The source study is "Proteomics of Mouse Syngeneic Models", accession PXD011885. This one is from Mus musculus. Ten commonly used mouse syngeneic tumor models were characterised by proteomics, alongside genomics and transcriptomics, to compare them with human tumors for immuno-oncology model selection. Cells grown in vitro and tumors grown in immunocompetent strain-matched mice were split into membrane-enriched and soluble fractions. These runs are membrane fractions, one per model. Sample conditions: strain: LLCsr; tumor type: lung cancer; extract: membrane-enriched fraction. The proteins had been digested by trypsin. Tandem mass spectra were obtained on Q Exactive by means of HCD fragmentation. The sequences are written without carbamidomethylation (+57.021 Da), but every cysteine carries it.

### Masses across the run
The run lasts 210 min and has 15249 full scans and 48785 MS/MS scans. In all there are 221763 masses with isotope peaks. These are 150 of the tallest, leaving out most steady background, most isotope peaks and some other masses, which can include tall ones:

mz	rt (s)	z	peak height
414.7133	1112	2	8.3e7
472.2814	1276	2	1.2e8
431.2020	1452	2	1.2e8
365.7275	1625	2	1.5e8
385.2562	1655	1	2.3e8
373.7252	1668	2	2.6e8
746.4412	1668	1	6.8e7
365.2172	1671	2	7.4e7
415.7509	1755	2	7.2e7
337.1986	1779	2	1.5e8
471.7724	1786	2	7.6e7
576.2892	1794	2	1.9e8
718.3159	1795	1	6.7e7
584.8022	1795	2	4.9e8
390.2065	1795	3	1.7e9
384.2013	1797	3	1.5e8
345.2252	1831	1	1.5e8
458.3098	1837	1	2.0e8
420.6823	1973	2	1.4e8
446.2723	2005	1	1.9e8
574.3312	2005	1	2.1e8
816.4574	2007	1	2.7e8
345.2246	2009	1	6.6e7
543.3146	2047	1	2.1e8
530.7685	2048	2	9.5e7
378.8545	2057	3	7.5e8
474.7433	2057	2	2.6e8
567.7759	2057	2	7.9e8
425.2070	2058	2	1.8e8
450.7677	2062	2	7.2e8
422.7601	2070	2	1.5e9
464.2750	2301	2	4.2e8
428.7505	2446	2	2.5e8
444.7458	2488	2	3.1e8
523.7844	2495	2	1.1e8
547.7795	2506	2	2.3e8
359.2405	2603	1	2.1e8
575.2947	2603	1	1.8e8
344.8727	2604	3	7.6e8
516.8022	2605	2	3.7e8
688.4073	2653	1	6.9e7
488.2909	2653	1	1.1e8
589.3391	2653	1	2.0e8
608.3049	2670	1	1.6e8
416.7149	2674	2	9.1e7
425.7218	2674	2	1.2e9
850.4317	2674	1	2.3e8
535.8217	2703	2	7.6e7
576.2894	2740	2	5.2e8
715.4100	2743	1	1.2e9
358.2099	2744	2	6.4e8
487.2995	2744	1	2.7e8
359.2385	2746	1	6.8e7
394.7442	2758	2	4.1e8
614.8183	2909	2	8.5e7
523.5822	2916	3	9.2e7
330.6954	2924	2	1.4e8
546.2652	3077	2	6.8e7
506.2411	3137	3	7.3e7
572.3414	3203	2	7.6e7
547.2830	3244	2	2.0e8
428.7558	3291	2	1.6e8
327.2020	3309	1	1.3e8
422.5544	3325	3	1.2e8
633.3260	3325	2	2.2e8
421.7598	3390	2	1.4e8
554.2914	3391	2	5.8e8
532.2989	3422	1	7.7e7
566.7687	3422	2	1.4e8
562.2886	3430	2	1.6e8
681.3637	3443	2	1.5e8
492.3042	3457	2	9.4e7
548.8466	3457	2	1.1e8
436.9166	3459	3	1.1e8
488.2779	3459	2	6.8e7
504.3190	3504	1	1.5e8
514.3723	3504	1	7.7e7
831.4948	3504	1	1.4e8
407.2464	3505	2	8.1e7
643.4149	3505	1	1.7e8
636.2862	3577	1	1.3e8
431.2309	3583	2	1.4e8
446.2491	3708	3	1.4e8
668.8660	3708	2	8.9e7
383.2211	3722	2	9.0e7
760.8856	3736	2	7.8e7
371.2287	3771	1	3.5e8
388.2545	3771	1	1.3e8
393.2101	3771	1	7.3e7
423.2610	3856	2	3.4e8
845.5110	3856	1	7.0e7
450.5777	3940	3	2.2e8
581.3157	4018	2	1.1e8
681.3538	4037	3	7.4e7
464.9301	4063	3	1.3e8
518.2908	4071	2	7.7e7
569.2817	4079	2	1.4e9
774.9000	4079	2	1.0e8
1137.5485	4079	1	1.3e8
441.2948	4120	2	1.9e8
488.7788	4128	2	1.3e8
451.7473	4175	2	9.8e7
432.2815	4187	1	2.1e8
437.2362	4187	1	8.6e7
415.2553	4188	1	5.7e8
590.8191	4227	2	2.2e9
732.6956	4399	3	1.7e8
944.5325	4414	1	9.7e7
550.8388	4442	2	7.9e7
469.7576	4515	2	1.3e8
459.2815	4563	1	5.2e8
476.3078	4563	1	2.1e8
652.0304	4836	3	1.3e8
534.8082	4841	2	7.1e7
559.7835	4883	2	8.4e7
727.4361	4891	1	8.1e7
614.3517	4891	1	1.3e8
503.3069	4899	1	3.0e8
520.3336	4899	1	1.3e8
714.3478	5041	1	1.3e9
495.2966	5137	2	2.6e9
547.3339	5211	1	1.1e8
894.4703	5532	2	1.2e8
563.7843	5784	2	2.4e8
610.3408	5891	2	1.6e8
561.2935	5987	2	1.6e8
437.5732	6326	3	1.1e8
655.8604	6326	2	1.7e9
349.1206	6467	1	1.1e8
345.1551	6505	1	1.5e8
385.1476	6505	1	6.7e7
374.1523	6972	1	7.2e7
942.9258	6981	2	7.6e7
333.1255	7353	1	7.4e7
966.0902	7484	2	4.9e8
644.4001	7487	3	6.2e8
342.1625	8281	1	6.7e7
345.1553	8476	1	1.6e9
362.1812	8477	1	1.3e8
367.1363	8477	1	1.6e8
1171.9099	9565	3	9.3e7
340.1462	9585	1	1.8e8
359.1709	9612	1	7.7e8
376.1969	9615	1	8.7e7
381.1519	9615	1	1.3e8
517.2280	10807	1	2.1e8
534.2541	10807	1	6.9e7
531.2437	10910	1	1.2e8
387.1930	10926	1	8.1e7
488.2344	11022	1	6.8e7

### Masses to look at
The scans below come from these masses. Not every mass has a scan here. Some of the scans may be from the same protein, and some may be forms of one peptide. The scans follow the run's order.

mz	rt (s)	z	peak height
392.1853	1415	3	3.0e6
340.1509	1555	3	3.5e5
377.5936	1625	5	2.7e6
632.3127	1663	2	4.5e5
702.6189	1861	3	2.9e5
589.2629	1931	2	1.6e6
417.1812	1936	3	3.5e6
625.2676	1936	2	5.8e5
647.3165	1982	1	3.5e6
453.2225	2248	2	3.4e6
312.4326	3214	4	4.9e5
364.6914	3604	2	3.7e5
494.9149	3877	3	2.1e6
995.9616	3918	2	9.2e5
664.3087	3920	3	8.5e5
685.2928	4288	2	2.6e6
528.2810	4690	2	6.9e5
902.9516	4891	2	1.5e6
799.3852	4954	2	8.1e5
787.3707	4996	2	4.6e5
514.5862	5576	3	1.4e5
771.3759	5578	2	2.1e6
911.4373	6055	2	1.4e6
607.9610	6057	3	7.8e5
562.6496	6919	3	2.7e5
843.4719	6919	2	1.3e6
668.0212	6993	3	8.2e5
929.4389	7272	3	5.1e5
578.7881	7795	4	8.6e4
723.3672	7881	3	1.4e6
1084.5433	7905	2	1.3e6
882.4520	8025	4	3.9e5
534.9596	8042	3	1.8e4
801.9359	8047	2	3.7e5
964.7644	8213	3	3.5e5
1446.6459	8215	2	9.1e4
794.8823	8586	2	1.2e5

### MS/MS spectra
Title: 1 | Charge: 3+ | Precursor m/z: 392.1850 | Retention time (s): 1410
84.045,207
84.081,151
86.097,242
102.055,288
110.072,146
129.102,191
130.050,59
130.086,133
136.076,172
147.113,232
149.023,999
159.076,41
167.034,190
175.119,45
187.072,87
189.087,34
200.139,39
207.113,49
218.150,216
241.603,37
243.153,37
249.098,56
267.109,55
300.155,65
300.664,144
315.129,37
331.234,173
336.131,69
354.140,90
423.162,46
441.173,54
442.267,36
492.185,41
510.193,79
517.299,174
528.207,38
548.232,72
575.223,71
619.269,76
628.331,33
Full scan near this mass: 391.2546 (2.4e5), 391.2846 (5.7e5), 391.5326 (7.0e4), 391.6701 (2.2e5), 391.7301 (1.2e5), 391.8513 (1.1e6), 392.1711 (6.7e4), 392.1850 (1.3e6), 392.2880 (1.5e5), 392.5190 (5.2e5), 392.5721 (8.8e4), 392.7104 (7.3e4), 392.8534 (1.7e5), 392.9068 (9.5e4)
Best candidate: SEHSSEGELAK via the M+1 peak
Reliability: probable, 90%
Assigned peaks:
  84.05 imm(E-18)
  84.08 imm(K-17)
  86.10 imm(L/I)
  102.06 imm(E)
  110.07 imm(H)
  129.10 y1-18
  130.09 y1-17
  147.11 y1
  189.09 a2
  200.14 y2-18
  218.15 y2
  300.16 GEL internal
  331.23 y3
  336.13 b3-18
  354.14 b3
  423.16 b4-18
  441.17 b4
  442.27 y4-18
  510.19 b5-18
  517.30 y5
  528.21 b5
  628.33 y6-18

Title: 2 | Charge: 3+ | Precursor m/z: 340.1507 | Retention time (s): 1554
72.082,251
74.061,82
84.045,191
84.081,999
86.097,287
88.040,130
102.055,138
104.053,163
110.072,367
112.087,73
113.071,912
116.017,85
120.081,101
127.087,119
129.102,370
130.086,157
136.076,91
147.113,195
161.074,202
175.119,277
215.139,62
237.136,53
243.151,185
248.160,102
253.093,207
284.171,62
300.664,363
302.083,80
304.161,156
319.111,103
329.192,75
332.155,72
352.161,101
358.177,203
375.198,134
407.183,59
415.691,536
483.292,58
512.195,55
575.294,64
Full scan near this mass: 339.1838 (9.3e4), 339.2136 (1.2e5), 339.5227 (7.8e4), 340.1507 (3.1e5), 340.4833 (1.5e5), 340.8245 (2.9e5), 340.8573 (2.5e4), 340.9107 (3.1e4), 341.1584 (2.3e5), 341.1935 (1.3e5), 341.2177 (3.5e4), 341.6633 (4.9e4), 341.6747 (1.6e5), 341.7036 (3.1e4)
Best candidate: GMDDDRGPR
Reliability: confident, 99%
Assigned peaks:
  88.04 imm(D)
  104.05 imm(M)
  112.09 imm(R-17)
  161.07 a2
  175.12 y1
  243.15 y4^2
  300.66 y5^2
  329.19 y3
  358.18 y6^2
  415.69 y7^2

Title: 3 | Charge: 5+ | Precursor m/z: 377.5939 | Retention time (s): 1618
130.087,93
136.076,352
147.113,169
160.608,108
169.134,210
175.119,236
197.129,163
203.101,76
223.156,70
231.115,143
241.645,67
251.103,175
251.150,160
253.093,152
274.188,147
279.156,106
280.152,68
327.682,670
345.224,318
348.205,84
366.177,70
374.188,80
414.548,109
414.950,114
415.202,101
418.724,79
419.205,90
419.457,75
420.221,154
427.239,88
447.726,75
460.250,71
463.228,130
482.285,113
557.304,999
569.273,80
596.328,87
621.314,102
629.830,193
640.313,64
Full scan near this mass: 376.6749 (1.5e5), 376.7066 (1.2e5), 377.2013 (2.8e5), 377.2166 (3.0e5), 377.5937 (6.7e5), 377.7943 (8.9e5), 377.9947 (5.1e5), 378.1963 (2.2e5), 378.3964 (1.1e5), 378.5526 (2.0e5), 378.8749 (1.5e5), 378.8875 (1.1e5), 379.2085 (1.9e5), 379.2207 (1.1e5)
Best candidate: no peptide assigned

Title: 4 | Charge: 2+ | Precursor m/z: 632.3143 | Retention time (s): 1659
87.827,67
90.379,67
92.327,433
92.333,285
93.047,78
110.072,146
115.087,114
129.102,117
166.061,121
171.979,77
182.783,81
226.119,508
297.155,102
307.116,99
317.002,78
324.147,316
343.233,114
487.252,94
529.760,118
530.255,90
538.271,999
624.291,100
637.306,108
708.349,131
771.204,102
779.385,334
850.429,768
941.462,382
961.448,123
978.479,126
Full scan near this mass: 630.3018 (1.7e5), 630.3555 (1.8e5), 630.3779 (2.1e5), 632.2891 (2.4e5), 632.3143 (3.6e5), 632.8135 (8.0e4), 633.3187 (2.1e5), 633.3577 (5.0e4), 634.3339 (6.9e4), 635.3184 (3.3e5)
Best candidate: TSPQAAASQSTSK
Reliability: confident, 99%
Assigned peaks:
  129.10 y1-18
  226.12 PQ internal
  297.16 PQA internal
  529.76 y11-17^2
  538.27 y11^2
  637.31 y6
  708.35 y7
  779.39 y8
  850.43 y9
  961.45 y10-17
  978.48 y10

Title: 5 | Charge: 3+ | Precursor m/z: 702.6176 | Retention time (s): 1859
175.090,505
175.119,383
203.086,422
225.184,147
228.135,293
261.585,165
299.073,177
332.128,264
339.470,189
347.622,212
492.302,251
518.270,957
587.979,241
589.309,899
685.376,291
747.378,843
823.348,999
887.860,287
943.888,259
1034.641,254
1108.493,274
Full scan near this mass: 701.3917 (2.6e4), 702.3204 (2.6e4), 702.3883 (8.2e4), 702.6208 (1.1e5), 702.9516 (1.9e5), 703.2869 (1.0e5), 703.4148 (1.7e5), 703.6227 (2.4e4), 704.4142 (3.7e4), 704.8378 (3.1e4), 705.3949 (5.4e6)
Best candidate: MAEEGGGGHGDGGSCSAAGSAQR
Reliability: probable, 90%
Assigned peaks:
  175.09 a2
  175.12 y1
  203.09 b2
  332.13 b3
  518.27 y5
  589.31 y6
  747.38 y8
  823.35 y19^2
  887.86 y20^2
  1108.49 y12

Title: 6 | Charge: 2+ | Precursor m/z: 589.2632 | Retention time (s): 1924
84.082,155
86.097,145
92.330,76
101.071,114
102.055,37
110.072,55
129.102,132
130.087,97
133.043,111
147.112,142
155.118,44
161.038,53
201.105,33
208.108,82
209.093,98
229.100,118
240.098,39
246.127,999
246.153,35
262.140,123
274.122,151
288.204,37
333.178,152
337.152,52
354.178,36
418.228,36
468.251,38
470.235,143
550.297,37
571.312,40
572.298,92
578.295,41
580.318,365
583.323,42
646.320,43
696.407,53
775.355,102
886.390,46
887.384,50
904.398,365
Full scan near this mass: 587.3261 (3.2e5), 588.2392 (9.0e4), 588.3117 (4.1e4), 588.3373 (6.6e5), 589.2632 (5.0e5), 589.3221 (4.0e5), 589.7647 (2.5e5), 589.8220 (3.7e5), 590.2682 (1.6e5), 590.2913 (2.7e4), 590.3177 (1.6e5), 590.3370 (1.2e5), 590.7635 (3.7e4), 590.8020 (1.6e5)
Best candidate: CIEENNGVDK
Reliability: probable, 85%
Other possibilities: CLEENNGVDK [unlikely, 15%]
The I/L forms fit the peaks equally well.
Assigned peaks (best match):
  84.08 imm(K-17)
  86.10 imm(L/I)
  102.06 imm(E)
  129.10 y1-18
  130.09 y1-17
  133.04 a1
  147.11 y1
  246.13 a2
  262.14 y2
  274.12 b2
  418.23 y4
  646.32 y6
  775.36 y7
  886.39 y8-18
  904.40 y8
Another precursor seems to contribute: QPQQIIHGEK [z=2] - y3 333.18, b3 354.18, y4 470.24, y5 583.32, y6 696.41

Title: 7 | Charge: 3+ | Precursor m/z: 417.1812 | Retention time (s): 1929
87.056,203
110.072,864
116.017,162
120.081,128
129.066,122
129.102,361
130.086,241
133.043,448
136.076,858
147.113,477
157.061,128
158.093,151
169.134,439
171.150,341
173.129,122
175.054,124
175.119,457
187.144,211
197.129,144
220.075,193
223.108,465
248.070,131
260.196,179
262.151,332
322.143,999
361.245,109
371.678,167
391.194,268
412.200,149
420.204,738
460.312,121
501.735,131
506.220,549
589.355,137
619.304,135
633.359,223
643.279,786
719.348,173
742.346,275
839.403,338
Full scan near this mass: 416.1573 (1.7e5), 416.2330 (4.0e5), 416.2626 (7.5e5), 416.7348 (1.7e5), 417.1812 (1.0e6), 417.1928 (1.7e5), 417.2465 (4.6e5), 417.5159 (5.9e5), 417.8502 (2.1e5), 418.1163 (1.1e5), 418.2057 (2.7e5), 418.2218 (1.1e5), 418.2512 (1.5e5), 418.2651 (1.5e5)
Best candidate: CSYPVHDESR
Reliability: confident, 99%
Assigned peaks:
  110.07 imm(H)
  133.04 a1
  136.08 imm(Y)
  158.09 y1-17
  169.13 PV-28 internal
  175.12 y1
  197.13 PV internal
  220.08 a2
  248.07 b2
  262.15 y2
  322.14 y5^2
  371.68 y6^2
  391.19 y3
  420.20 y7^2
  501.74 y8^2
  506.22 y4
  643.28 y5
  742.35 y6
  839.40 y7

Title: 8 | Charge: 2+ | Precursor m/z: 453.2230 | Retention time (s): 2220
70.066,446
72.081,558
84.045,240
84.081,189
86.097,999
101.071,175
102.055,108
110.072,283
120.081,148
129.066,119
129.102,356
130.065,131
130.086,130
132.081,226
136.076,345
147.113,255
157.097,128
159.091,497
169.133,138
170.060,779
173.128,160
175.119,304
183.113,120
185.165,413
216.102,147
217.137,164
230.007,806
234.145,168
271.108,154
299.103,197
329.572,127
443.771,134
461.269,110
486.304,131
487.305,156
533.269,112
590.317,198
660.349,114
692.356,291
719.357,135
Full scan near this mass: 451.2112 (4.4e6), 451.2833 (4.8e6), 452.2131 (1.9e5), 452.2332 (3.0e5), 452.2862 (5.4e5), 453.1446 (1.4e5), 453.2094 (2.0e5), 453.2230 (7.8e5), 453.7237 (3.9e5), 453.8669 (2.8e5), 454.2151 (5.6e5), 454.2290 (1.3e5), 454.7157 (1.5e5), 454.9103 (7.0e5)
Best candidate: WEEVQSK
Reliability: confident, 99%
Assigned peaks:
  72.08 imm(V)
  84.05 imm(E-18)
  84.08 imm(K-17)
  101.07 imm(Q)
  102.06 imm(E)
  129.10 y1-18
  130.09 y1-17
  147.11 y1
  159.09 imm(W)
  234.15 y2
  461.27 y4
  590.32 y5
  719.36 y6

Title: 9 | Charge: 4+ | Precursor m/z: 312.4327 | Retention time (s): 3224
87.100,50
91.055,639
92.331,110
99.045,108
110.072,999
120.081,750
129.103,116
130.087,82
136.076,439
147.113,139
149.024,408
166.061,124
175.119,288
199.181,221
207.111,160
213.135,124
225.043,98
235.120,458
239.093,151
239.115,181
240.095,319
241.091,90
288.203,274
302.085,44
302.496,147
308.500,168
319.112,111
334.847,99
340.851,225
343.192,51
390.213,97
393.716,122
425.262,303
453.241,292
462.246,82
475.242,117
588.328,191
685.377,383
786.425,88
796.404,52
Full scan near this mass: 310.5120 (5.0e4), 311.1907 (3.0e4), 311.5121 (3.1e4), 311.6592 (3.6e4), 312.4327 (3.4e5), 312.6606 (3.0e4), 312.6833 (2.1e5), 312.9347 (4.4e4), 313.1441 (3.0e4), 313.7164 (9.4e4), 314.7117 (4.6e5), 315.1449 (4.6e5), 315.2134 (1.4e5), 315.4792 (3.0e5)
Best candidate: LLPHTPYHIR
Reliability: confident, 99%
Assigned peaks:
  110.07 imm(H)
  136.08 imm(Y)
  175.12 y1
  199.18 a2
  213.14 y3^2
  235.12 PH internal
  239.12 HT internal
  288.20 y2
  308.50 y7^3
  340.85 y8^3
  343.19 y5^2
  393.72 y6^2
  425.26 y3
  453.24 y7-18^2
  462.25 y7^2
  588.33 y4
  685.38 y5
  786.43 y6

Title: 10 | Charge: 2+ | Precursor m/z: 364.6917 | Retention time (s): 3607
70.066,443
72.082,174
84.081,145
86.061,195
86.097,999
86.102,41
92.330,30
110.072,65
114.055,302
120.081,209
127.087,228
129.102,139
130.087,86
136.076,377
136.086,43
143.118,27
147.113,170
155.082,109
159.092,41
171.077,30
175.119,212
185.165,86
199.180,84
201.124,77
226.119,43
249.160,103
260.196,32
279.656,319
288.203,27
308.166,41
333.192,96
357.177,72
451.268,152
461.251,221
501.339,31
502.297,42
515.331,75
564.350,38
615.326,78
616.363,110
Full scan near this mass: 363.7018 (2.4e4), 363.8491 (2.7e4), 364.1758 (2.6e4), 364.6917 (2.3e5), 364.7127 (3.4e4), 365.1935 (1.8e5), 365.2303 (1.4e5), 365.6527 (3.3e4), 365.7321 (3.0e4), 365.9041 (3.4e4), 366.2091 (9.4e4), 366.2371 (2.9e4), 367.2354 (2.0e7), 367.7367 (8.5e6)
Best candidate: (ac)-AGPGAWK
Reliability: confident, 99%
Assigned peaks:
  70.07 imm(P)
  84.08 imm(K-17)
  86.06 a1
  114.06 b1
  129.10 y1-18
  130.09 y1-17
  147.11 y1
  159.09 imm(W)
  171.08 b2
  226.12 PGA internal
  279.66 y5^2
  308.17 y6^2
  333.19 y2
  461.25 y4
  615.33 y6

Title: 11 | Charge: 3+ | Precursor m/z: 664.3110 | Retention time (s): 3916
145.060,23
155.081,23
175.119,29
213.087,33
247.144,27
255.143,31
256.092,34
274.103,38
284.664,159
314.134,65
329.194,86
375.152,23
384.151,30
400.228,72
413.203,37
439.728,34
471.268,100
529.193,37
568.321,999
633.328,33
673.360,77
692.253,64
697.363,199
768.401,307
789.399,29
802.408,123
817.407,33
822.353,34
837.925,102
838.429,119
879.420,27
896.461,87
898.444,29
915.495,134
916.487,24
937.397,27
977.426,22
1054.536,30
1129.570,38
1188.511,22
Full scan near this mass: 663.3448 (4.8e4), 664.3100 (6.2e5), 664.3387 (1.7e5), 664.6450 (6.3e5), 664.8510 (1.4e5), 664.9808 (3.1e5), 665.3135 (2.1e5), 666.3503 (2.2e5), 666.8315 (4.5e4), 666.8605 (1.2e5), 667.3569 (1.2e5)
Best candidate: SGETNGYLDGTQAEPAAGPR
Reliability: confident, 99%
Assigned peaks:
  145.06 b2
  155.08 GP internal
  175.12 y1
  255.14 y2-17
  256.09 b3-18
  274.10 b3
  284.66 y6^2
  329.19 y3
  375.15 b4
  400.23 y4
  439.73 y9-18^2
  471.27 y5
  529.19 b6-17
  568.32 y6
  692.25 b7-17
  697.36 y7
  768.40 y8
  896.46 y9
  937.40 b9
  1054.54 y11

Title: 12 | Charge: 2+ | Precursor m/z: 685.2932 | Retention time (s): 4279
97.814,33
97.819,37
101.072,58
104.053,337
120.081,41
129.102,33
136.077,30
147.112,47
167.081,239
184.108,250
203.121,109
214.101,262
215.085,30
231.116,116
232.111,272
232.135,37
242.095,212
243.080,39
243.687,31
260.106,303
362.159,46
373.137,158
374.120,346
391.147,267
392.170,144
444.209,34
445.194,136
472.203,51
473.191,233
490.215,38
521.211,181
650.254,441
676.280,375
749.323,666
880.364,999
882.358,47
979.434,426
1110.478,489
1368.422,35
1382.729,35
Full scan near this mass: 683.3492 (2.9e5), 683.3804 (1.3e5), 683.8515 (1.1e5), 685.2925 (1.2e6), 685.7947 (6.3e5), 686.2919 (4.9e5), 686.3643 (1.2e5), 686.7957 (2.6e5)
Best candidate: QMMVMVEECGR
Reliability: confident, 99%
Assigned peaks:
  101.07 a1
  104.05 imm(M)
  203.12 MV-28 internal
  231.12 MV internal
  232.11 a2
  242.10 b2-18
  243.08 b2-17
  260.11 b2
  362.16 MMV internal
  373.14 b3-18
  374.12 b3-17
  391.15 b3
  392.17 y3
  472.20 b4-18
  473.19 b4-17
  490.22 b4
  521.21 y4
  650.25 y5
  676.28 prec-18^2
  749.32 y6
  880.36 y7
  979.43 y8
  1110.48 y9

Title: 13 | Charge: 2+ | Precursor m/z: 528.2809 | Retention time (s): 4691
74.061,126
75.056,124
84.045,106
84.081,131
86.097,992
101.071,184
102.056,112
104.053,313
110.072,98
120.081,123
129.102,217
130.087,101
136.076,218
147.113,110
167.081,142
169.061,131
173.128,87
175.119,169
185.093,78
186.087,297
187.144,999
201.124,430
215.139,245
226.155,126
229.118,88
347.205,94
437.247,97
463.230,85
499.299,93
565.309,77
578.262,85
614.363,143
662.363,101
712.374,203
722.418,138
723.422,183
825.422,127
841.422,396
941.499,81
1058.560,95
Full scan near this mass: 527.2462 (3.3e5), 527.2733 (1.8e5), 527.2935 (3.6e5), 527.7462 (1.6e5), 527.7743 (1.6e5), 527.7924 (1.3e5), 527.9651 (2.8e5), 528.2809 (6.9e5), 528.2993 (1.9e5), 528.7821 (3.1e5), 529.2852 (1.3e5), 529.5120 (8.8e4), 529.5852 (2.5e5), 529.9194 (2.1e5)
Best candidate: TLEFQVYR
Reliability: confident, 99%
Assigned peaks:
  74.06 a1
  84.05 imm(E-18)
  86.10 imm(L/I)
  101.07 imm(Q)
  102.06 imm(E)
  120.08 imm(F)
  136.08 imm(Y)
  175.12 y1
  187.14 a2
  215.14 b2
  437.25 y3
  565.31 y4
  712.37 y5
  841.42 y6

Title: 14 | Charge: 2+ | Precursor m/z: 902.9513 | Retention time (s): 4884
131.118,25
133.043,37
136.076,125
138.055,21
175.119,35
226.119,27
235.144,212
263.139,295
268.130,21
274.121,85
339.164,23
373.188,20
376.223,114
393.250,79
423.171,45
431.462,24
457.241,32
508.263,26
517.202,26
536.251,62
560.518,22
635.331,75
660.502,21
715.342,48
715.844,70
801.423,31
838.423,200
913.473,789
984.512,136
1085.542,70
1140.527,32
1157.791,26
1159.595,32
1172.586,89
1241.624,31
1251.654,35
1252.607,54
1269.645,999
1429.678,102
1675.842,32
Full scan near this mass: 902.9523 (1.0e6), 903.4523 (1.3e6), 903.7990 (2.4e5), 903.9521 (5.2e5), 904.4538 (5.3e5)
Best candidate: YVLCPSTAPGPTLSADR
Reliability: confident, 99%
Assigned peaks:
  133.04 imm(C(cam))
  136.08 imm(Y)
  175.12 y1
  226.12 APG internal
  235.14 a2
  263.14 b2
  274.12 LC internal
  373.19 VLC internal
  376.22 b3
  457.24 y9^2
  536.25 b4
  635.33 y13^2
  715.34 y14^2
  715.84 y14^2 iso1
  913.47 y9
  984.51 y10
  1172.59 y12
  1252.61 y13-17
  1269.65 y13
  1429.68 y14

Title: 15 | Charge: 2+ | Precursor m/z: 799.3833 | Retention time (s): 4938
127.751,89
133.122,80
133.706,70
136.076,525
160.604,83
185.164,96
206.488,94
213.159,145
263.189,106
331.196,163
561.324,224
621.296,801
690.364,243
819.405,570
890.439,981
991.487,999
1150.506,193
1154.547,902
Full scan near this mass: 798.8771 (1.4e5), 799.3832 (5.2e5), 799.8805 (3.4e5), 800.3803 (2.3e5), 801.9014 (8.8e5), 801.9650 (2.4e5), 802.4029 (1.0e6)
Best candidate: LGSGEYTAEELCIR
Reliability: confident, 99%
Assigned peaks:
  136.08 imm(Y)
  561.32 y4
  690.36 y5
  819.41 y6
  890.44 y7
  991.49 y8
  1150.51 b11
  1154.55 y9

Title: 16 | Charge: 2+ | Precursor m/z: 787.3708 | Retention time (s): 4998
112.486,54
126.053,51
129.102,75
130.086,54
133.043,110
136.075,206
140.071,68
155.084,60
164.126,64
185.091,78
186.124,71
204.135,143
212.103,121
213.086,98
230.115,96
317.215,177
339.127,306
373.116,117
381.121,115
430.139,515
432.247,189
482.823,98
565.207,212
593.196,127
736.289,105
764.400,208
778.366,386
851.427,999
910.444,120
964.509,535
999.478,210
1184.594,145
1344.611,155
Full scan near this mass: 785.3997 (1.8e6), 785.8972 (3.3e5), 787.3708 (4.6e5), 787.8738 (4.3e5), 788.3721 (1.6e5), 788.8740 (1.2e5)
Best candidate: QTCGYISGQFDLGK
Reliability: confident, 99%
Assigned peaks:
  129.10 y1-18
  130.09 y1-17
  133.04 imm(C(cam))
  136.08 imm(Y)
  186.12 y2-18
  204.14 y2
  212.10 b2-18
  213.09 b2-17
  230.12 b2
  317.22 y3
  373.12 b3-17
  381.12 CGY internal
  430.14 b4-17
  432.25 y4
  593.20 b5-17
  764.40 y7
  778.37 prec-18^2
  851.43 y8
  964.51 y9
  1184.59 y11
  1344.61 y12

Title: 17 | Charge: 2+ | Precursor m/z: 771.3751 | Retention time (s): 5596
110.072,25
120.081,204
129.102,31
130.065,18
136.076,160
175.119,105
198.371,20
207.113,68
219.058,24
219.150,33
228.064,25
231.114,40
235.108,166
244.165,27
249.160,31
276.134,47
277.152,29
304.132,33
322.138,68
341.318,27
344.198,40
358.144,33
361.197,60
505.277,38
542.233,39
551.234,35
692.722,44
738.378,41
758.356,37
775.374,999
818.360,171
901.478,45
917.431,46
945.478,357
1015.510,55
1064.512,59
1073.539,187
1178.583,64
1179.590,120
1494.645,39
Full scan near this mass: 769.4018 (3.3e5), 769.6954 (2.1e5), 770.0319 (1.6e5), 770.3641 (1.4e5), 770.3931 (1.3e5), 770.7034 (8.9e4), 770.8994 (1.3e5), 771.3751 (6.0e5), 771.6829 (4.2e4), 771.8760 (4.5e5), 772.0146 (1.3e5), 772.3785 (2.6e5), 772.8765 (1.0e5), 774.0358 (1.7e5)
Best candidate: YASFQGIPSTEWR
Reliability: confident, 99%
Assigned peaks:
  120.08 imm(F)
  136.08 imm(Y)
  175.12 y1
  207.11 a2
  235.11 b2
  276.13 FQ internal
  304.13 b3-18
  322.14 b3
  361.20 y2
  775.37 y6
  945.48 y8
  1073.54 y9

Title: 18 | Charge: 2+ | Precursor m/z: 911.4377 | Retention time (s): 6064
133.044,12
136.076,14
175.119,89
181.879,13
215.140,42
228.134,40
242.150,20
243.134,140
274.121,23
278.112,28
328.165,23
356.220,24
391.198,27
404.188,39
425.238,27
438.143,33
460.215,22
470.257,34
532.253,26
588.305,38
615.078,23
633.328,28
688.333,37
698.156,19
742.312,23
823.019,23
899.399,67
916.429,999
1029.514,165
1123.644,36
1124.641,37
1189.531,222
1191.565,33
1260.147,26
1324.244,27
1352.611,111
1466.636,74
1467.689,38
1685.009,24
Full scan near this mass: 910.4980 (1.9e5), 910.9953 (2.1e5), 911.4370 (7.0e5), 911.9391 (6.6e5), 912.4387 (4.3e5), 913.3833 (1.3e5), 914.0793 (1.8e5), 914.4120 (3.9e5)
Best candidate: LELNYCIPMGVQGGDR
Reliability: confident, 99%
Assigned peaks:
  133.04 imm(C(cam))
  136.08 imm(Y)
  175.12 y1
  215.14 a2
  228.13 LN internal
  243.13 b2
  274.12 CI internal
  278.11 NY internal
  356.22 b3
  391.20 LNY internal
  404.19 y4
  438.14 NYC internal
  470.26 b4
  532.25 y5
  633.33 b5
  688.33 y7
  899.40 y9-17
  916.43 y9
  1029.51 y10
  1189.53 y11
  1191.57 b10
  1352.61 y12
  1466.64 y13

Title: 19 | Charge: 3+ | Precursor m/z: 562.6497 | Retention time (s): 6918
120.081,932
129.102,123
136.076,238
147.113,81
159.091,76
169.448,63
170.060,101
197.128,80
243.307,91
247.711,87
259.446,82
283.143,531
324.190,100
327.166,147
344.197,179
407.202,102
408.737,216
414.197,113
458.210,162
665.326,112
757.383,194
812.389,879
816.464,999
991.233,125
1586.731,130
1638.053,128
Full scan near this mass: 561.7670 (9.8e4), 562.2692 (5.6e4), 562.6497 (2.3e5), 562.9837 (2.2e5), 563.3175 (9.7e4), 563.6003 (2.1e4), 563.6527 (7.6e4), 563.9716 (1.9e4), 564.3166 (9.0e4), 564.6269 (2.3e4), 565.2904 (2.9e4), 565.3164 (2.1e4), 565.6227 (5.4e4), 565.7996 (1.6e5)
Best candidate: LGDQPVFLPTQMLVK
Reliability: probable, 90%
Assigned peaks:
  120.08 imm(F)
  129.10 y1-18
  147.11 y1
  197.13 PV internal
  327.17 PTQ internal
  344.20 PVF internal
  408.74 y7^2
  414.20 b4
  458.21 PTQM internal
  757.38 b7
  816.46 y7

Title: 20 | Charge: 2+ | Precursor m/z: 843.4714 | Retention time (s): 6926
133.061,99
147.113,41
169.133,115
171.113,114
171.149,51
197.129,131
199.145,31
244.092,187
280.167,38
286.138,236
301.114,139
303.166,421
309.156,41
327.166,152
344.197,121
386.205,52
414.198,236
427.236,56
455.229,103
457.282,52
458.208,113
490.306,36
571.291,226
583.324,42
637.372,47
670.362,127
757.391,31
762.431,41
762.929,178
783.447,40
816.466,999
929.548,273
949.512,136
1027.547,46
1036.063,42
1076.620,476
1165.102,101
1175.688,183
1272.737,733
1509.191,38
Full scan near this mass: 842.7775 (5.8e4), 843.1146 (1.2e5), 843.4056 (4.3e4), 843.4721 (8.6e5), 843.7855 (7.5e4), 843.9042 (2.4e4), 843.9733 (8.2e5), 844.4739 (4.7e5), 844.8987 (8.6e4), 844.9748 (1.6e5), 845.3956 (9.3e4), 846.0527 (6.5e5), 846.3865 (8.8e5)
Same neutral mass as scan 19, at another charge and at about the same time. Recurring here: that scan's b4, b7, y1 and y7.
Best candidate: LGDQPVFLPTQMLVK
Reliability: confident, 99%
Assigned peaks:
  147.11 y1
  169.13 PV-28 internal
  171.11 b2
  197.13 PV internal
  244.09 DQ internal
  286.14 b3
  301.11 GDQ internal
  309.16 PTQ-18 internal
  327.17 PTQ internal
  344.20 PVF internal
  386.21 a4
  414.20 b4
  457.28 PVFL internal
  458.21 PTQM internal
  490.31 y4
  571.29 PTQML internal
  670.36 PTQMLV internal
  757.39 b7
  816.47 y7
  929.55 y8
  949.51 b9-18
  1076.62 y9
  1175.69 y10
  1272.74 y11

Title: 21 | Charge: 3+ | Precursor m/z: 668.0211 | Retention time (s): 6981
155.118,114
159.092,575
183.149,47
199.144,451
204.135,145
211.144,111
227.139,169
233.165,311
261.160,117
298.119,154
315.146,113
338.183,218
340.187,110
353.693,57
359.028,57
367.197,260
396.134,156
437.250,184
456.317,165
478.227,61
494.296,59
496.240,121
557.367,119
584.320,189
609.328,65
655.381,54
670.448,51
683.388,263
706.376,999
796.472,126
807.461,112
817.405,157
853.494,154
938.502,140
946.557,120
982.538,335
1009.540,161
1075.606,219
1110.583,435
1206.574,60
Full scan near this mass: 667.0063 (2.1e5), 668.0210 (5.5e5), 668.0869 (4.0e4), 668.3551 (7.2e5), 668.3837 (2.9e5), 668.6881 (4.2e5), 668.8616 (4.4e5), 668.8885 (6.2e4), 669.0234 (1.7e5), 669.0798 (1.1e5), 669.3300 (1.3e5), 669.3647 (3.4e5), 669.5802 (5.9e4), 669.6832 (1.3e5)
Best candidate: SLHVFVLGEWQPLEYGK
Reliability: confident, 99%
Assigned peaks:
  159.09 imm(W)
  183.15 PL-28 internal
  204.14 y2
  211.14 PL internal
  315.15 WQ internal
  338.18 b3
  340.19 PLE internal
  353.69 y6^2
  367.20 y3
  437.25 b4
  478.23 y4-18
  496.24 y4
  584.32 b5
  609.33 y5
  683.39 b6
  706.38 y6
  796.47 b7
  817.41 y7-17
  853.49 b8
  982.54 b9
  1206.57 y10

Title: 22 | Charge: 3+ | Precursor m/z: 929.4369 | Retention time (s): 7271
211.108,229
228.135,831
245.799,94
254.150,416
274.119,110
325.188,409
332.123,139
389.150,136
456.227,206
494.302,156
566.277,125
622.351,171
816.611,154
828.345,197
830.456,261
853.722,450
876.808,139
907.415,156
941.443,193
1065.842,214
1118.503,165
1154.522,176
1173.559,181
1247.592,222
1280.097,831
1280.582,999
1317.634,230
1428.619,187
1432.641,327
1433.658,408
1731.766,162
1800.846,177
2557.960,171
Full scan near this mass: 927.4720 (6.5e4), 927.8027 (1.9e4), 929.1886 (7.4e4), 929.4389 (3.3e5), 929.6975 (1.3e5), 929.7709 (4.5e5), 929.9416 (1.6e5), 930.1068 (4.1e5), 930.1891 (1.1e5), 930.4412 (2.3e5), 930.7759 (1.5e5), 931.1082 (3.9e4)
Best candidate: VQPGVAMQEDLWDADWDAHQSLFK
Reliability: probable, 90%
Assigned peaks:
  211.11 b2-17
  228.14 b2
  254.15 PGV internal
  325.19 b3
  389.15 MQE internal
  456.23 PGVAM internal
  494.30 y4
  566.28 y9^2
  622.35 y5
  830.46 y7
  853.72 y22^3
  1280.10 y22^2
  1317.63 y11
  1432.64 y12

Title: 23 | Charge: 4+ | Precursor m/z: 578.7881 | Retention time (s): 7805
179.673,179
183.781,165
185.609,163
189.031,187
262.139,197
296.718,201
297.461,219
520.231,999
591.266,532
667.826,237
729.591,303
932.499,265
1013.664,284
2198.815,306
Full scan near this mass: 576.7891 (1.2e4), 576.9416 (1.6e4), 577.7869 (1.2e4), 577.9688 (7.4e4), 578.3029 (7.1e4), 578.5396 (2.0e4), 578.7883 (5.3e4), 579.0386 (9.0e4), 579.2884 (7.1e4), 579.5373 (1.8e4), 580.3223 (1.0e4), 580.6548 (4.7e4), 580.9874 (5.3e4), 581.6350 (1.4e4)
Best candidate: KALQEAHQQTLDDLQAEEDK via the M+2 peak
Reliability: possible, 60%
Other possibilities: other [possible, 40%]
Assigned peaks:
  262.14 y2
  520.23 y4
  591.27 y5

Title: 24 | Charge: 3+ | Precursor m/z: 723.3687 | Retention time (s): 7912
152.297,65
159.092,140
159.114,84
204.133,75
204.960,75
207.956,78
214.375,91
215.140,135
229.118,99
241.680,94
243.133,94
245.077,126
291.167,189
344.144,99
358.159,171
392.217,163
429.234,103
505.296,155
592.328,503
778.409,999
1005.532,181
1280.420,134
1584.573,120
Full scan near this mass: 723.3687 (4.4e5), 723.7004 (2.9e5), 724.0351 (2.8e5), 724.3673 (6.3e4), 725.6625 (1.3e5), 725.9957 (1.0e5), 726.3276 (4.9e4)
Best candidate: IEDVYSVEDLNIWSLTSGK
Reliability: confident, 99%
Assigned peaks:
  159.09 imm(W)
  204.13 y2
  215.14 a2
  229.12 VE internal
  243.13 b2
  245.08 ED internal
  291.17 y3
  344.14 EDV internal
  358.16 b3
  392.22 y4
  505.30 y5
  592.33 y6
  778.41 y7
  1005.53 y9

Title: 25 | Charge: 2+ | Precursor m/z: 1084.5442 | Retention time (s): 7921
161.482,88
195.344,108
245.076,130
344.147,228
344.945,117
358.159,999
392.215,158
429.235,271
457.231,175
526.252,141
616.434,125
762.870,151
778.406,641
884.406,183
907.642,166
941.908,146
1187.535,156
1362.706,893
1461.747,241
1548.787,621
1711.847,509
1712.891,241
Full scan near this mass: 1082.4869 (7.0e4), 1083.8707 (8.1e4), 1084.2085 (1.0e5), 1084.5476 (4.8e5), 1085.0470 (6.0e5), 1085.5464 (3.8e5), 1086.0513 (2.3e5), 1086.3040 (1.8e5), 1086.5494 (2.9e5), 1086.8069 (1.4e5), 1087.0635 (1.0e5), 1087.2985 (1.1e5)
Same neutral mass as scan 24, at another charge and at about the same time. The peaks in common include that scan's b3, y4 and y7.
Best candidate: IEDVYSVEDLNIWSLTSGK
Reliability: probable, 90%
Assigned peaks:
  245.08 ED internal
  358.16 b3
  392.22 y4
  429.24 a4
  457.23 b4
  778.41 y7
  1362.71 y12
  1461.75 y13
  1548.79 y14
  1711.85 y15

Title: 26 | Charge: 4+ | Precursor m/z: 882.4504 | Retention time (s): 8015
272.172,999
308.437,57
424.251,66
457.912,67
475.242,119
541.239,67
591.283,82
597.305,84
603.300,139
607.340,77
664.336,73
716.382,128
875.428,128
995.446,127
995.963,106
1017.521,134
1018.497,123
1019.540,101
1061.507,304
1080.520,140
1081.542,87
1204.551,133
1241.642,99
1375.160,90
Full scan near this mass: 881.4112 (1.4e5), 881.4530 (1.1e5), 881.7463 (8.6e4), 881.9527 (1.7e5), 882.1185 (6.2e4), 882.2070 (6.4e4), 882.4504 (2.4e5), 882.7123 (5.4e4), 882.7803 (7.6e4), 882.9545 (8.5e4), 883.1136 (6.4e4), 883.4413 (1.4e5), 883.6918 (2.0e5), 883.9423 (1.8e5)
Best candidate: not identified

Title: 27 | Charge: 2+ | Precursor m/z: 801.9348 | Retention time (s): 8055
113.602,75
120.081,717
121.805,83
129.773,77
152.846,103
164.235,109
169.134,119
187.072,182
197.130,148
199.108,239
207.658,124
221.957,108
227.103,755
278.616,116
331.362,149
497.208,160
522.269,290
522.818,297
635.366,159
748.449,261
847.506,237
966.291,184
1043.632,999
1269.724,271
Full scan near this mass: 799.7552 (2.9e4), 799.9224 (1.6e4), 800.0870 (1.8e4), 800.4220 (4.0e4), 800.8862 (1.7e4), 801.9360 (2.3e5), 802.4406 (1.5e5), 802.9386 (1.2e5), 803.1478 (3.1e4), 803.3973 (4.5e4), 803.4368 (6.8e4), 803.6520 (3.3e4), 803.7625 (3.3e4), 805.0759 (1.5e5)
Best candidate: EGFPEPVVILPFMK
Reliability: confident, 99%
Assigned peaks:
  120.08 imm(F)
  169.13 PV-28 internal
  187.07 b2
  197.13 PV internal
  199.11 PE-28 internal
  227.10 PE internal
  522.27 y4
  635.37 y5
  748.45 y6
  847.51 y7
  1043.63 y9
  1269.72 y11

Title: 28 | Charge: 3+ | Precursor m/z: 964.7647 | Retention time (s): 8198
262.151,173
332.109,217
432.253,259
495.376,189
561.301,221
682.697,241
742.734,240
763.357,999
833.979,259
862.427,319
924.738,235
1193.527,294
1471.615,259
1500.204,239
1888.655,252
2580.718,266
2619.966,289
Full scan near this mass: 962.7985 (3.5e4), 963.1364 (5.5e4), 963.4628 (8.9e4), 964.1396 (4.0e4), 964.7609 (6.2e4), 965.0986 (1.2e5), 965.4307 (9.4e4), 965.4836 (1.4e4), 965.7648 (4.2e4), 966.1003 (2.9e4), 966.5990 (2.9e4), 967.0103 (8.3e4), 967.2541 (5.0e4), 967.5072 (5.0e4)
Best candidate: DDTPLFLNDTSAFDFSDEVSDEGLSR
Reliability: probable, 90%
Assigned peaks:
  262.15 y2
  332.11 b3
  432.25 y4
  561.30 y5
  763.36 y7
  862.43 y8
  1193.53 y11

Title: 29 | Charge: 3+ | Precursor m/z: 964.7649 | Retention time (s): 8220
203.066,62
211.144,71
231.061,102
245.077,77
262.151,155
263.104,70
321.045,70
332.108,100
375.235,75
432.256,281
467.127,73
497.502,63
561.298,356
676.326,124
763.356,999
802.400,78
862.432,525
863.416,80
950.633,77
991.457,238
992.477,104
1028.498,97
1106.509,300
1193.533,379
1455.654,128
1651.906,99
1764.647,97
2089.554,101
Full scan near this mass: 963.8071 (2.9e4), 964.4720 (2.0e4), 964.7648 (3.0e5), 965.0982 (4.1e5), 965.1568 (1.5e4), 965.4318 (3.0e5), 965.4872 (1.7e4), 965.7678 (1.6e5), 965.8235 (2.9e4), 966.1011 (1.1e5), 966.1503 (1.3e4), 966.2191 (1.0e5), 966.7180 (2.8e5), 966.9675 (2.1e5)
Same precursor as scan 28 and at about the same time. Recurring here: scan 28's b3, y2, y4, y5, y7, y8 and y11.
Best candidate: DDTPLFLNDTSAFDFSDEVSDEGLSR
Reliability: confident, 99%
Assigned peaks:
  203.07 a2
  211.14 PL internal
  231.06 b2
  245.08 DE internal
  262.15 y2
  263.10 FD internal
  332.11 b3
  375.24 y3
  432.26 y4
  561.30 y5
  676.33 y6
  763.36 y7
  802.40 b7
  862.43 y8
  1193.53 y11

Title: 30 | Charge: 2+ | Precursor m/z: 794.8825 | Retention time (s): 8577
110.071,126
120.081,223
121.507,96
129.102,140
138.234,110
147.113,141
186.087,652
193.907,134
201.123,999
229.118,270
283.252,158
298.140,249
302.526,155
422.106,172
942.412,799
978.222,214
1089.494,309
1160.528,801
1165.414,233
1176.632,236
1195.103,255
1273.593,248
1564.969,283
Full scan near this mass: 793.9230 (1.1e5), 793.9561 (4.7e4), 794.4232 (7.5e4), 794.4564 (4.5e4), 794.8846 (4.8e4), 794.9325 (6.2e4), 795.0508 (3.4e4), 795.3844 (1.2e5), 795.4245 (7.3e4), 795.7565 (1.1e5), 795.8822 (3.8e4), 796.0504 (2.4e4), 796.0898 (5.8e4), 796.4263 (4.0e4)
Best candidate: DISLAFFEAASMMR
Reliability: probable, 90%
Assigned peaks:
  120.08 imm(F)
  201.12 a2
  229.12 b2
  298.14 b3-18
  942.41 y8
  1089.49 y9
  1160.53 y10
  1273.59 y11

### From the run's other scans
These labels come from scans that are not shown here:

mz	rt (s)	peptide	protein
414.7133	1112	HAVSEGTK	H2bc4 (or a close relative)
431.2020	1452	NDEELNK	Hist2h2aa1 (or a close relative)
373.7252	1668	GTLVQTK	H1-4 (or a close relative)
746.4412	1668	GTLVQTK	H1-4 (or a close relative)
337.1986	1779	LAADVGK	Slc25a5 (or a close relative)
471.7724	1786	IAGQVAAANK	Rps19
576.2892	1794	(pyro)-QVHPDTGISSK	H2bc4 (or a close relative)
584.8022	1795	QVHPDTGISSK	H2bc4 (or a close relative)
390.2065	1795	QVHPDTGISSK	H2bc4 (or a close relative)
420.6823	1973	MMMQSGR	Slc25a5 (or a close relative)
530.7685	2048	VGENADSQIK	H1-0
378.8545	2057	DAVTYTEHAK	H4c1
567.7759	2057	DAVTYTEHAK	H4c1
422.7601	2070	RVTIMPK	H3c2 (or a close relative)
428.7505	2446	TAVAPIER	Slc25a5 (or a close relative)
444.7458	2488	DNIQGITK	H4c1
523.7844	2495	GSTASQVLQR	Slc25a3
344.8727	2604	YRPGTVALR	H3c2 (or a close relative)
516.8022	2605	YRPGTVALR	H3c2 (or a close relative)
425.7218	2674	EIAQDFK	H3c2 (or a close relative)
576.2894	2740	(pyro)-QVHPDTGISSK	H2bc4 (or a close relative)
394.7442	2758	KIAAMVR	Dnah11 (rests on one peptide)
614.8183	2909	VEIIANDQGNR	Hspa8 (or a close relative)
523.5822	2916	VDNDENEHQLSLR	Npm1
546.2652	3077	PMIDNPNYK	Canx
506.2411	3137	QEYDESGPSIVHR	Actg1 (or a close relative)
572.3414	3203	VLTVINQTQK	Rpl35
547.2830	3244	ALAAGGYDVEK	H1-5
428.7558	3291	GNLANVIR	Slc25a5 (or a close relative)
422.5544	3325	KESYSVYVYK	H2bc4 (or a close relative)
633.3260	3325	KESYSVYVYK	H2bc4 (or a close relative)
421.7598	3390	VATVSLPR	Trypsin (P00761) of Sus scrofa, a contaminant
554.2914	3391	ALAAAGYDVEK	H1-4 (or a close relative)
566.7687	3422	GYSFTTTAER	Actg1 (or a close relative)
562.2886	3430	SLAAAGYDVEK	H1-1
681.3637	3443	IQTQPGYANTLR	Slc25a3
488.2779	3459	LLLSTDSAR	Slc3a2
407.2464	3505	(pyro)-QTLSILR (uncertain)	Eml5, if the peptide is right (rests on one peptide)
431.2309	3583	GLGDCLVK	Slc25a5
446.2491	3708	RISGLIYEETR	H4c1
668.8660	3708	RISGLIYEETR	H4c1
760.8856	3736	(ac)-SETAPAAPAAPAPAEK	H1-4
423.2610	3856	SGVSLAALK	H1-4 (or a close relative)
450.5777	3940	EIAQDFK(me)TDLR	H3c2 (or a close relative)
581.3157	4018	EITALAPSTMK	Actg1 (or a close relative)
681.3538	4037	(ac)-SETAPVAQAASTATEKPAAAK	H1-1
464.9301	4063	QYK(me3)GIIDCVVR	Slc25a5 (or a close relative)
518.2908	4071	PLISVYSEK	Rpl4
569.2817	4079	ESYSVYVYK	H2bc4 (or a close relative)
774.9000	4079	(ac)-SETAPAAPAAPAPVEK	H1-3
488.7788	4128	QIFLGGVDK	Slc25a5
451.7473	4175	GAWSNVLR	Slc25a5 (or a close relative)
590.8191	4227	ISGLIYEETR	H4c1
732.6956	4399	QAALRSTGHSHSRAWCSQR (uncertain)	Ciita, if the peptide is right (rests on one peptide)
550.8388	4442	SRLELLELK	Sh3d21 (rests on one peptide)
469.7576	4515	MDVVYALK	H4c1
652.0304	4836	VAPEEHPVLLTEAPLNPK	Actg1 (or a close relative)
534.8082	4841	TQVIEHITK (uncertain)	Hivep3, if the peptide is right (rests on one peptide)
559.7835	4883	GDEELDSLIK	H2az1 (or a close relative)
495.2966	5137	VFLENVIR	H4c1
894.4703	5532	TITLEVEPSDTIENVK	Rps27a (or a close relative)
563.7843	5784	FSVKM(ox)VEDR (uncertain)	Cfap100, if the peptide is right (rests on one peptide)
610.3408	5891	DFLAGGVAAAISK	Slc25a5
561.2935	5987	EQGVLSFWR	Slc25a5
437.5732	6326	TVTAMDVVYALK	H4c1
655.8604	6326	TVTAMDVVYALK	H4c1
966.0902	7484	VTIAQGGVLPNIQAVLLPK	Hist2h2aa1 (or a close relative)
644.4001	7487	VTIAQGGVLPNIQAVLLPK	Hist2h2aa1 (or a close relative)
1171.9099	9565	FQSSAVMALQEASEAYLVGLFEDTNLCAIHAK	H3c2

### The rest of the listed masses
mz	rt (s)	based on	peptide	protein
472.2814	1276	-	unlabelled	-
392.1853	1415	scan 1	SEHSSEGELAK via the M+1 peak	Bsg
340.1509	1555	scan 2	GMDDDRGPR	Eif3a
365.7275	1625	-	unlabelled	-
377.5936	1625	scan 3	unlabelled	-
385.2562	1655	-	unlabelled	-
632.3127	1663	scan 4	TSPQAAASQSTSK	Tmem131
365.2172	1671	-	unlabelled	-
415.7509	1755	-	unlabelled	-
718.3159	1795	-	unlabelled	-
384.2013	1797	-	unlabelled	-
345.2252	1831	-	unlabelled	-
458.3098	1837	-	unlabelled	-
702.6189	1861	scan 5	MAEEGGGGHGDGGSCSAAGSAQR	Fbxo28
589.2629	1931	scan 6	CIEENNGVDK	Slc1a4 (or a close relative)
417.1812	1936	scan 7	CSYPVHDESR	Lhfpl6
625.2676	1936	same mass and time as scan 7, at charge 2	CSYPVHDESR	Lhfpl6
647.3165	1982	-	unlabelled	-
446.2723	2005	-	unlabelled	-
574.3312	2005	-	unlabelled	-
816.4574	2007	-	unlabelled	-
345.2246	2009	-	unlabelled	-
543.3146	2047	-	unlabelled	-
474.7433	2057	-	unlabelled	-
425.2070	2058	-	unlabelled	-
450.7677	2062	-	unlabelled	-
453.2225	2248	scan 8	WEEVQSK	Slc30a4
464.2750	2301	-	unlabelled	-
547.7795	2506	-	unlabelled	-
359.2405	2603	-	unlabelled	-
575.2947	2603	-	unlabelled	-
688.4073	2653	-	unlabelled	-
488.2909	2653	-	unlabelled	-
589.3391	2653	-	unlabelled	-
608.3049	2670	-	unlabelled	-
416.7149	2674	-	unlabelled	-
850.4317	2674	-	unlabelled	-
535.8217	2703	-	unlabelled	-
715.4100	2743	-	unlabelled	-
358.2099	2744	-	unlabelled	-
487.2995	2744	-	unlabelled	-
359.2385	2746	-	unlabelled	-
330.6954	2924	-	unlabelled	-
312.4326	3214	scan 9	LLPHTPYHIR	Axl
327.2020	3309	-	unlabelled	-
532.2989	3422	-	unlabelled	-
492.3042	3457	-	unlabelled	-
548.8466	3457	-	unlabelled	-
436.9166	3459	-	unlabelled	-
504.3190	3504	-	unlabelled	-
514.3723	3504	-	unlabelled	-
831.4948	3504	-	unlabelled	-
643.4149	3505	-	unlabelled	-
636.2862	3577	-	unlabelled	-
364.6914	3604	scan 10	(ac)-AGPGAWK	Slc30a4 (or a close relative)
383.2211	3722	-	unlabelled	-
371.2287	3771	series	likely an ethoxylated polymer, in a series with steps of C2H4O	-
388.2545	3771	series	likely an ethoxylated polymer, in a series with steps of C2H4O	-
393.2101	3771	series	likely an ethoxylated polymer, in a series with steps of C2H4O	-
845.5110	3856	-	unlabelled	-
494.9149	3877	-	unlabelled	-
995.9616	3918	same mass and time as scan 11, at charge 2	SGETNGYLDGTQAEPAAGPR	Slc1a4
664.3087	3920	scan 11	SGETNGYLDGTQAEPAAGPR	Slc1a4
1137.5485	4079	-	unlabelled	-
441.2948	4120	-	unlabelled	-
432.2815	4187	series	likely an ethoxylated polymer, in a series with steps of C2H4O	-
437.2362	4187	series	likely an ethoxylated polymer, in a series with steps of C2H4O	-
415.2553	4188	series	likely an ethoxylated polymer, in a series with steps of C2H4O	-
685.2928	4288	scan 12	QMMVMVEECGR	Lhfpl6
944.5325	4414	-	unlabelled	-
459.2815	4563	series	likely an ethoxylated polymer, in a series with steps of C2H4O	-
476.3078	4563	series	likely an ethoxylated polymer, in a series with steps of C2H4O	-
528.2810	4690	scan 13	TLEFQVYR	Tmem131
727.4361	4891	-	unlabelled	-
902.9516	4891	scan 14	YVLCPSTAPGPTLSADR	Axl
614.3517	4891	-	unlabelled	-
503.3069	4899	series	likely an ethoxylated polymer, in a series with steps of C2H4O	-
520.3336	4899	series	likely an ethoxylated polymer, in a series with steps of C2H4O	-
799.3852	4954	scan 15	LGSGEYTAEELCIR	Jak1
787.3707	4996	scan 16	QTCGYISGQFDLGK	Lhfpl6
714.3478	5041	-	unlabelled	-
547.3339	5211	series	likely an ethoxylated polymer, in a series with steps of C2H4O	-
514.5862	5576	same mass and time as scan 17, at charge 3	YASFQGIPSTEWR	Lhfpl6
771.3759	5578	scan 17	YASFQGIPSTEWR	Lhfpl6
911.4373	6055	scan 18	LELNYCIPMGVQGGDR	Samm50
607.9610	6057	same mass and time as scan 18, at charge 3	LELNYCIPMGVQGGDR	Samm50
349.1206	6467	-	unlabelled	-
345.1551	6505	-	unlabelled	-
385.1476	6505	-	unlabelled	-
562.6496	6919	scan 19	LGDQPVFLPTQMLVK	Axl
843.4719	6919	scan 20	LGDQPVFLPTQMLVK	Axl
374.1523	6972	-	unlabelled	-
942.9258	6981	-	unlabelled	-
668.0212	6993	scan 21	SLHVFVLGEWQPLEYGK	Fads2
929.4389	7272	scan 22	VQPGVAMQEDLWDADWDAHQSLFK	Tmem131
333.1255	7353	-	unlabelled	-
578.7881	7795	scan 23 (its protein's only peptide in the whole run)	KALQEAHQQTLDDLQAEEDK via the M+2 peak (uncertain)	Myh2 (or a close relative), if the peptide is right (rests on one peptide)
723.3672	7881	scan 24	IEDVYSVEDLNIWSLTSGK	Slc30a4
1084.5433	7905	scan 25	IEDVYSVEDLNIWSLTSGK	Slc30a4
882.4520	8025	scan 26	unlabelled	-
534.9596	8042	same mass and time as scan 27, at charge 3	EGFPEPVVILPFMK	Axl
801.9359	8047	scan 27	EGFPEPVVILPFMK	Axl
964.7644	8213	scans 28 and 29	DDTPLFLNDTSAFDFSDEVSDEGLSR	Slc30a4
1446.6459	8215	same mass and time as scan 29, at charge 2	DDTPLFLNDTSAFDFSDEVSDEGLSR	Slc30a4
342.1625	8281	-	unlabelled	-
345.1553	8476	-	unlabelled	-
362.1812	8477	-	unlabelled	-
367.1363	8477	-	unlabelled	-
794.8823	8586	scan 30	DISLAFFEAASMMR	Jak1
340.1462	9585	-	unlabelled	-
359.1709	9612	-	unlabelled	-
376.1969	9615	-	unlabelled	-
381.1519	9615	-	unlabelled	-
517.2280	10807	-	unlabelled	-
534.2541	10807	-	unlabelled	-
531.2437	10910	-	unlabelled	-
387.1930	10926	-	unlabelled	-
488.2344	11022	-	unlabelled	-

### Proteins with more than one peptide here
- Scans 4, 13 and 22: 3 peptides of Transmembrane protein 131 (Tmem131, O70472). These scans cover residues 764-787, 895-902 and 1243-1255 of its 1877 residues.
- Scans 6 and 11: 2 peptides of Neutral amino acid transporter A (Slc1a4, O35874). These scans cover residues 4-23 and 355-364 of its 532 residues. 1 of the peptides could also come from a close relative.
- Scans 7, 12, 16 and 17: 4 peptides of LHFPL tetraspan subfamily member 6 protein (Lhfpl6, Q8BM86). These scans cover residues 50-83 and 150-163 of its 200 residues.
- Scans 8, 10, 24, 25, 28 and 29: 4 peptides of Probable proton-coupled zinc antiporter SLC30A4 (Slc30a4, O35149). These scans cover residues 2-8, 17-42, 352-370 and 387-393 of its 430 residues. 1 of the peptides could also come from a close relative.
- Scans 9, 14, 19, 20 and 27: 4 peptides of Tyrosine-protein kinase receptor UFO (Axl, Q00993). These scans cover residues 293-302, 605-618, 631-645 and 860-876 of its 888 residues.
- Scans 15 and 30: 2 peptides of Tyrosine-protein kinase JAK1 (Jak1, P52332). These scans cover residues 50-63 and 629-642 of its 1153 residues.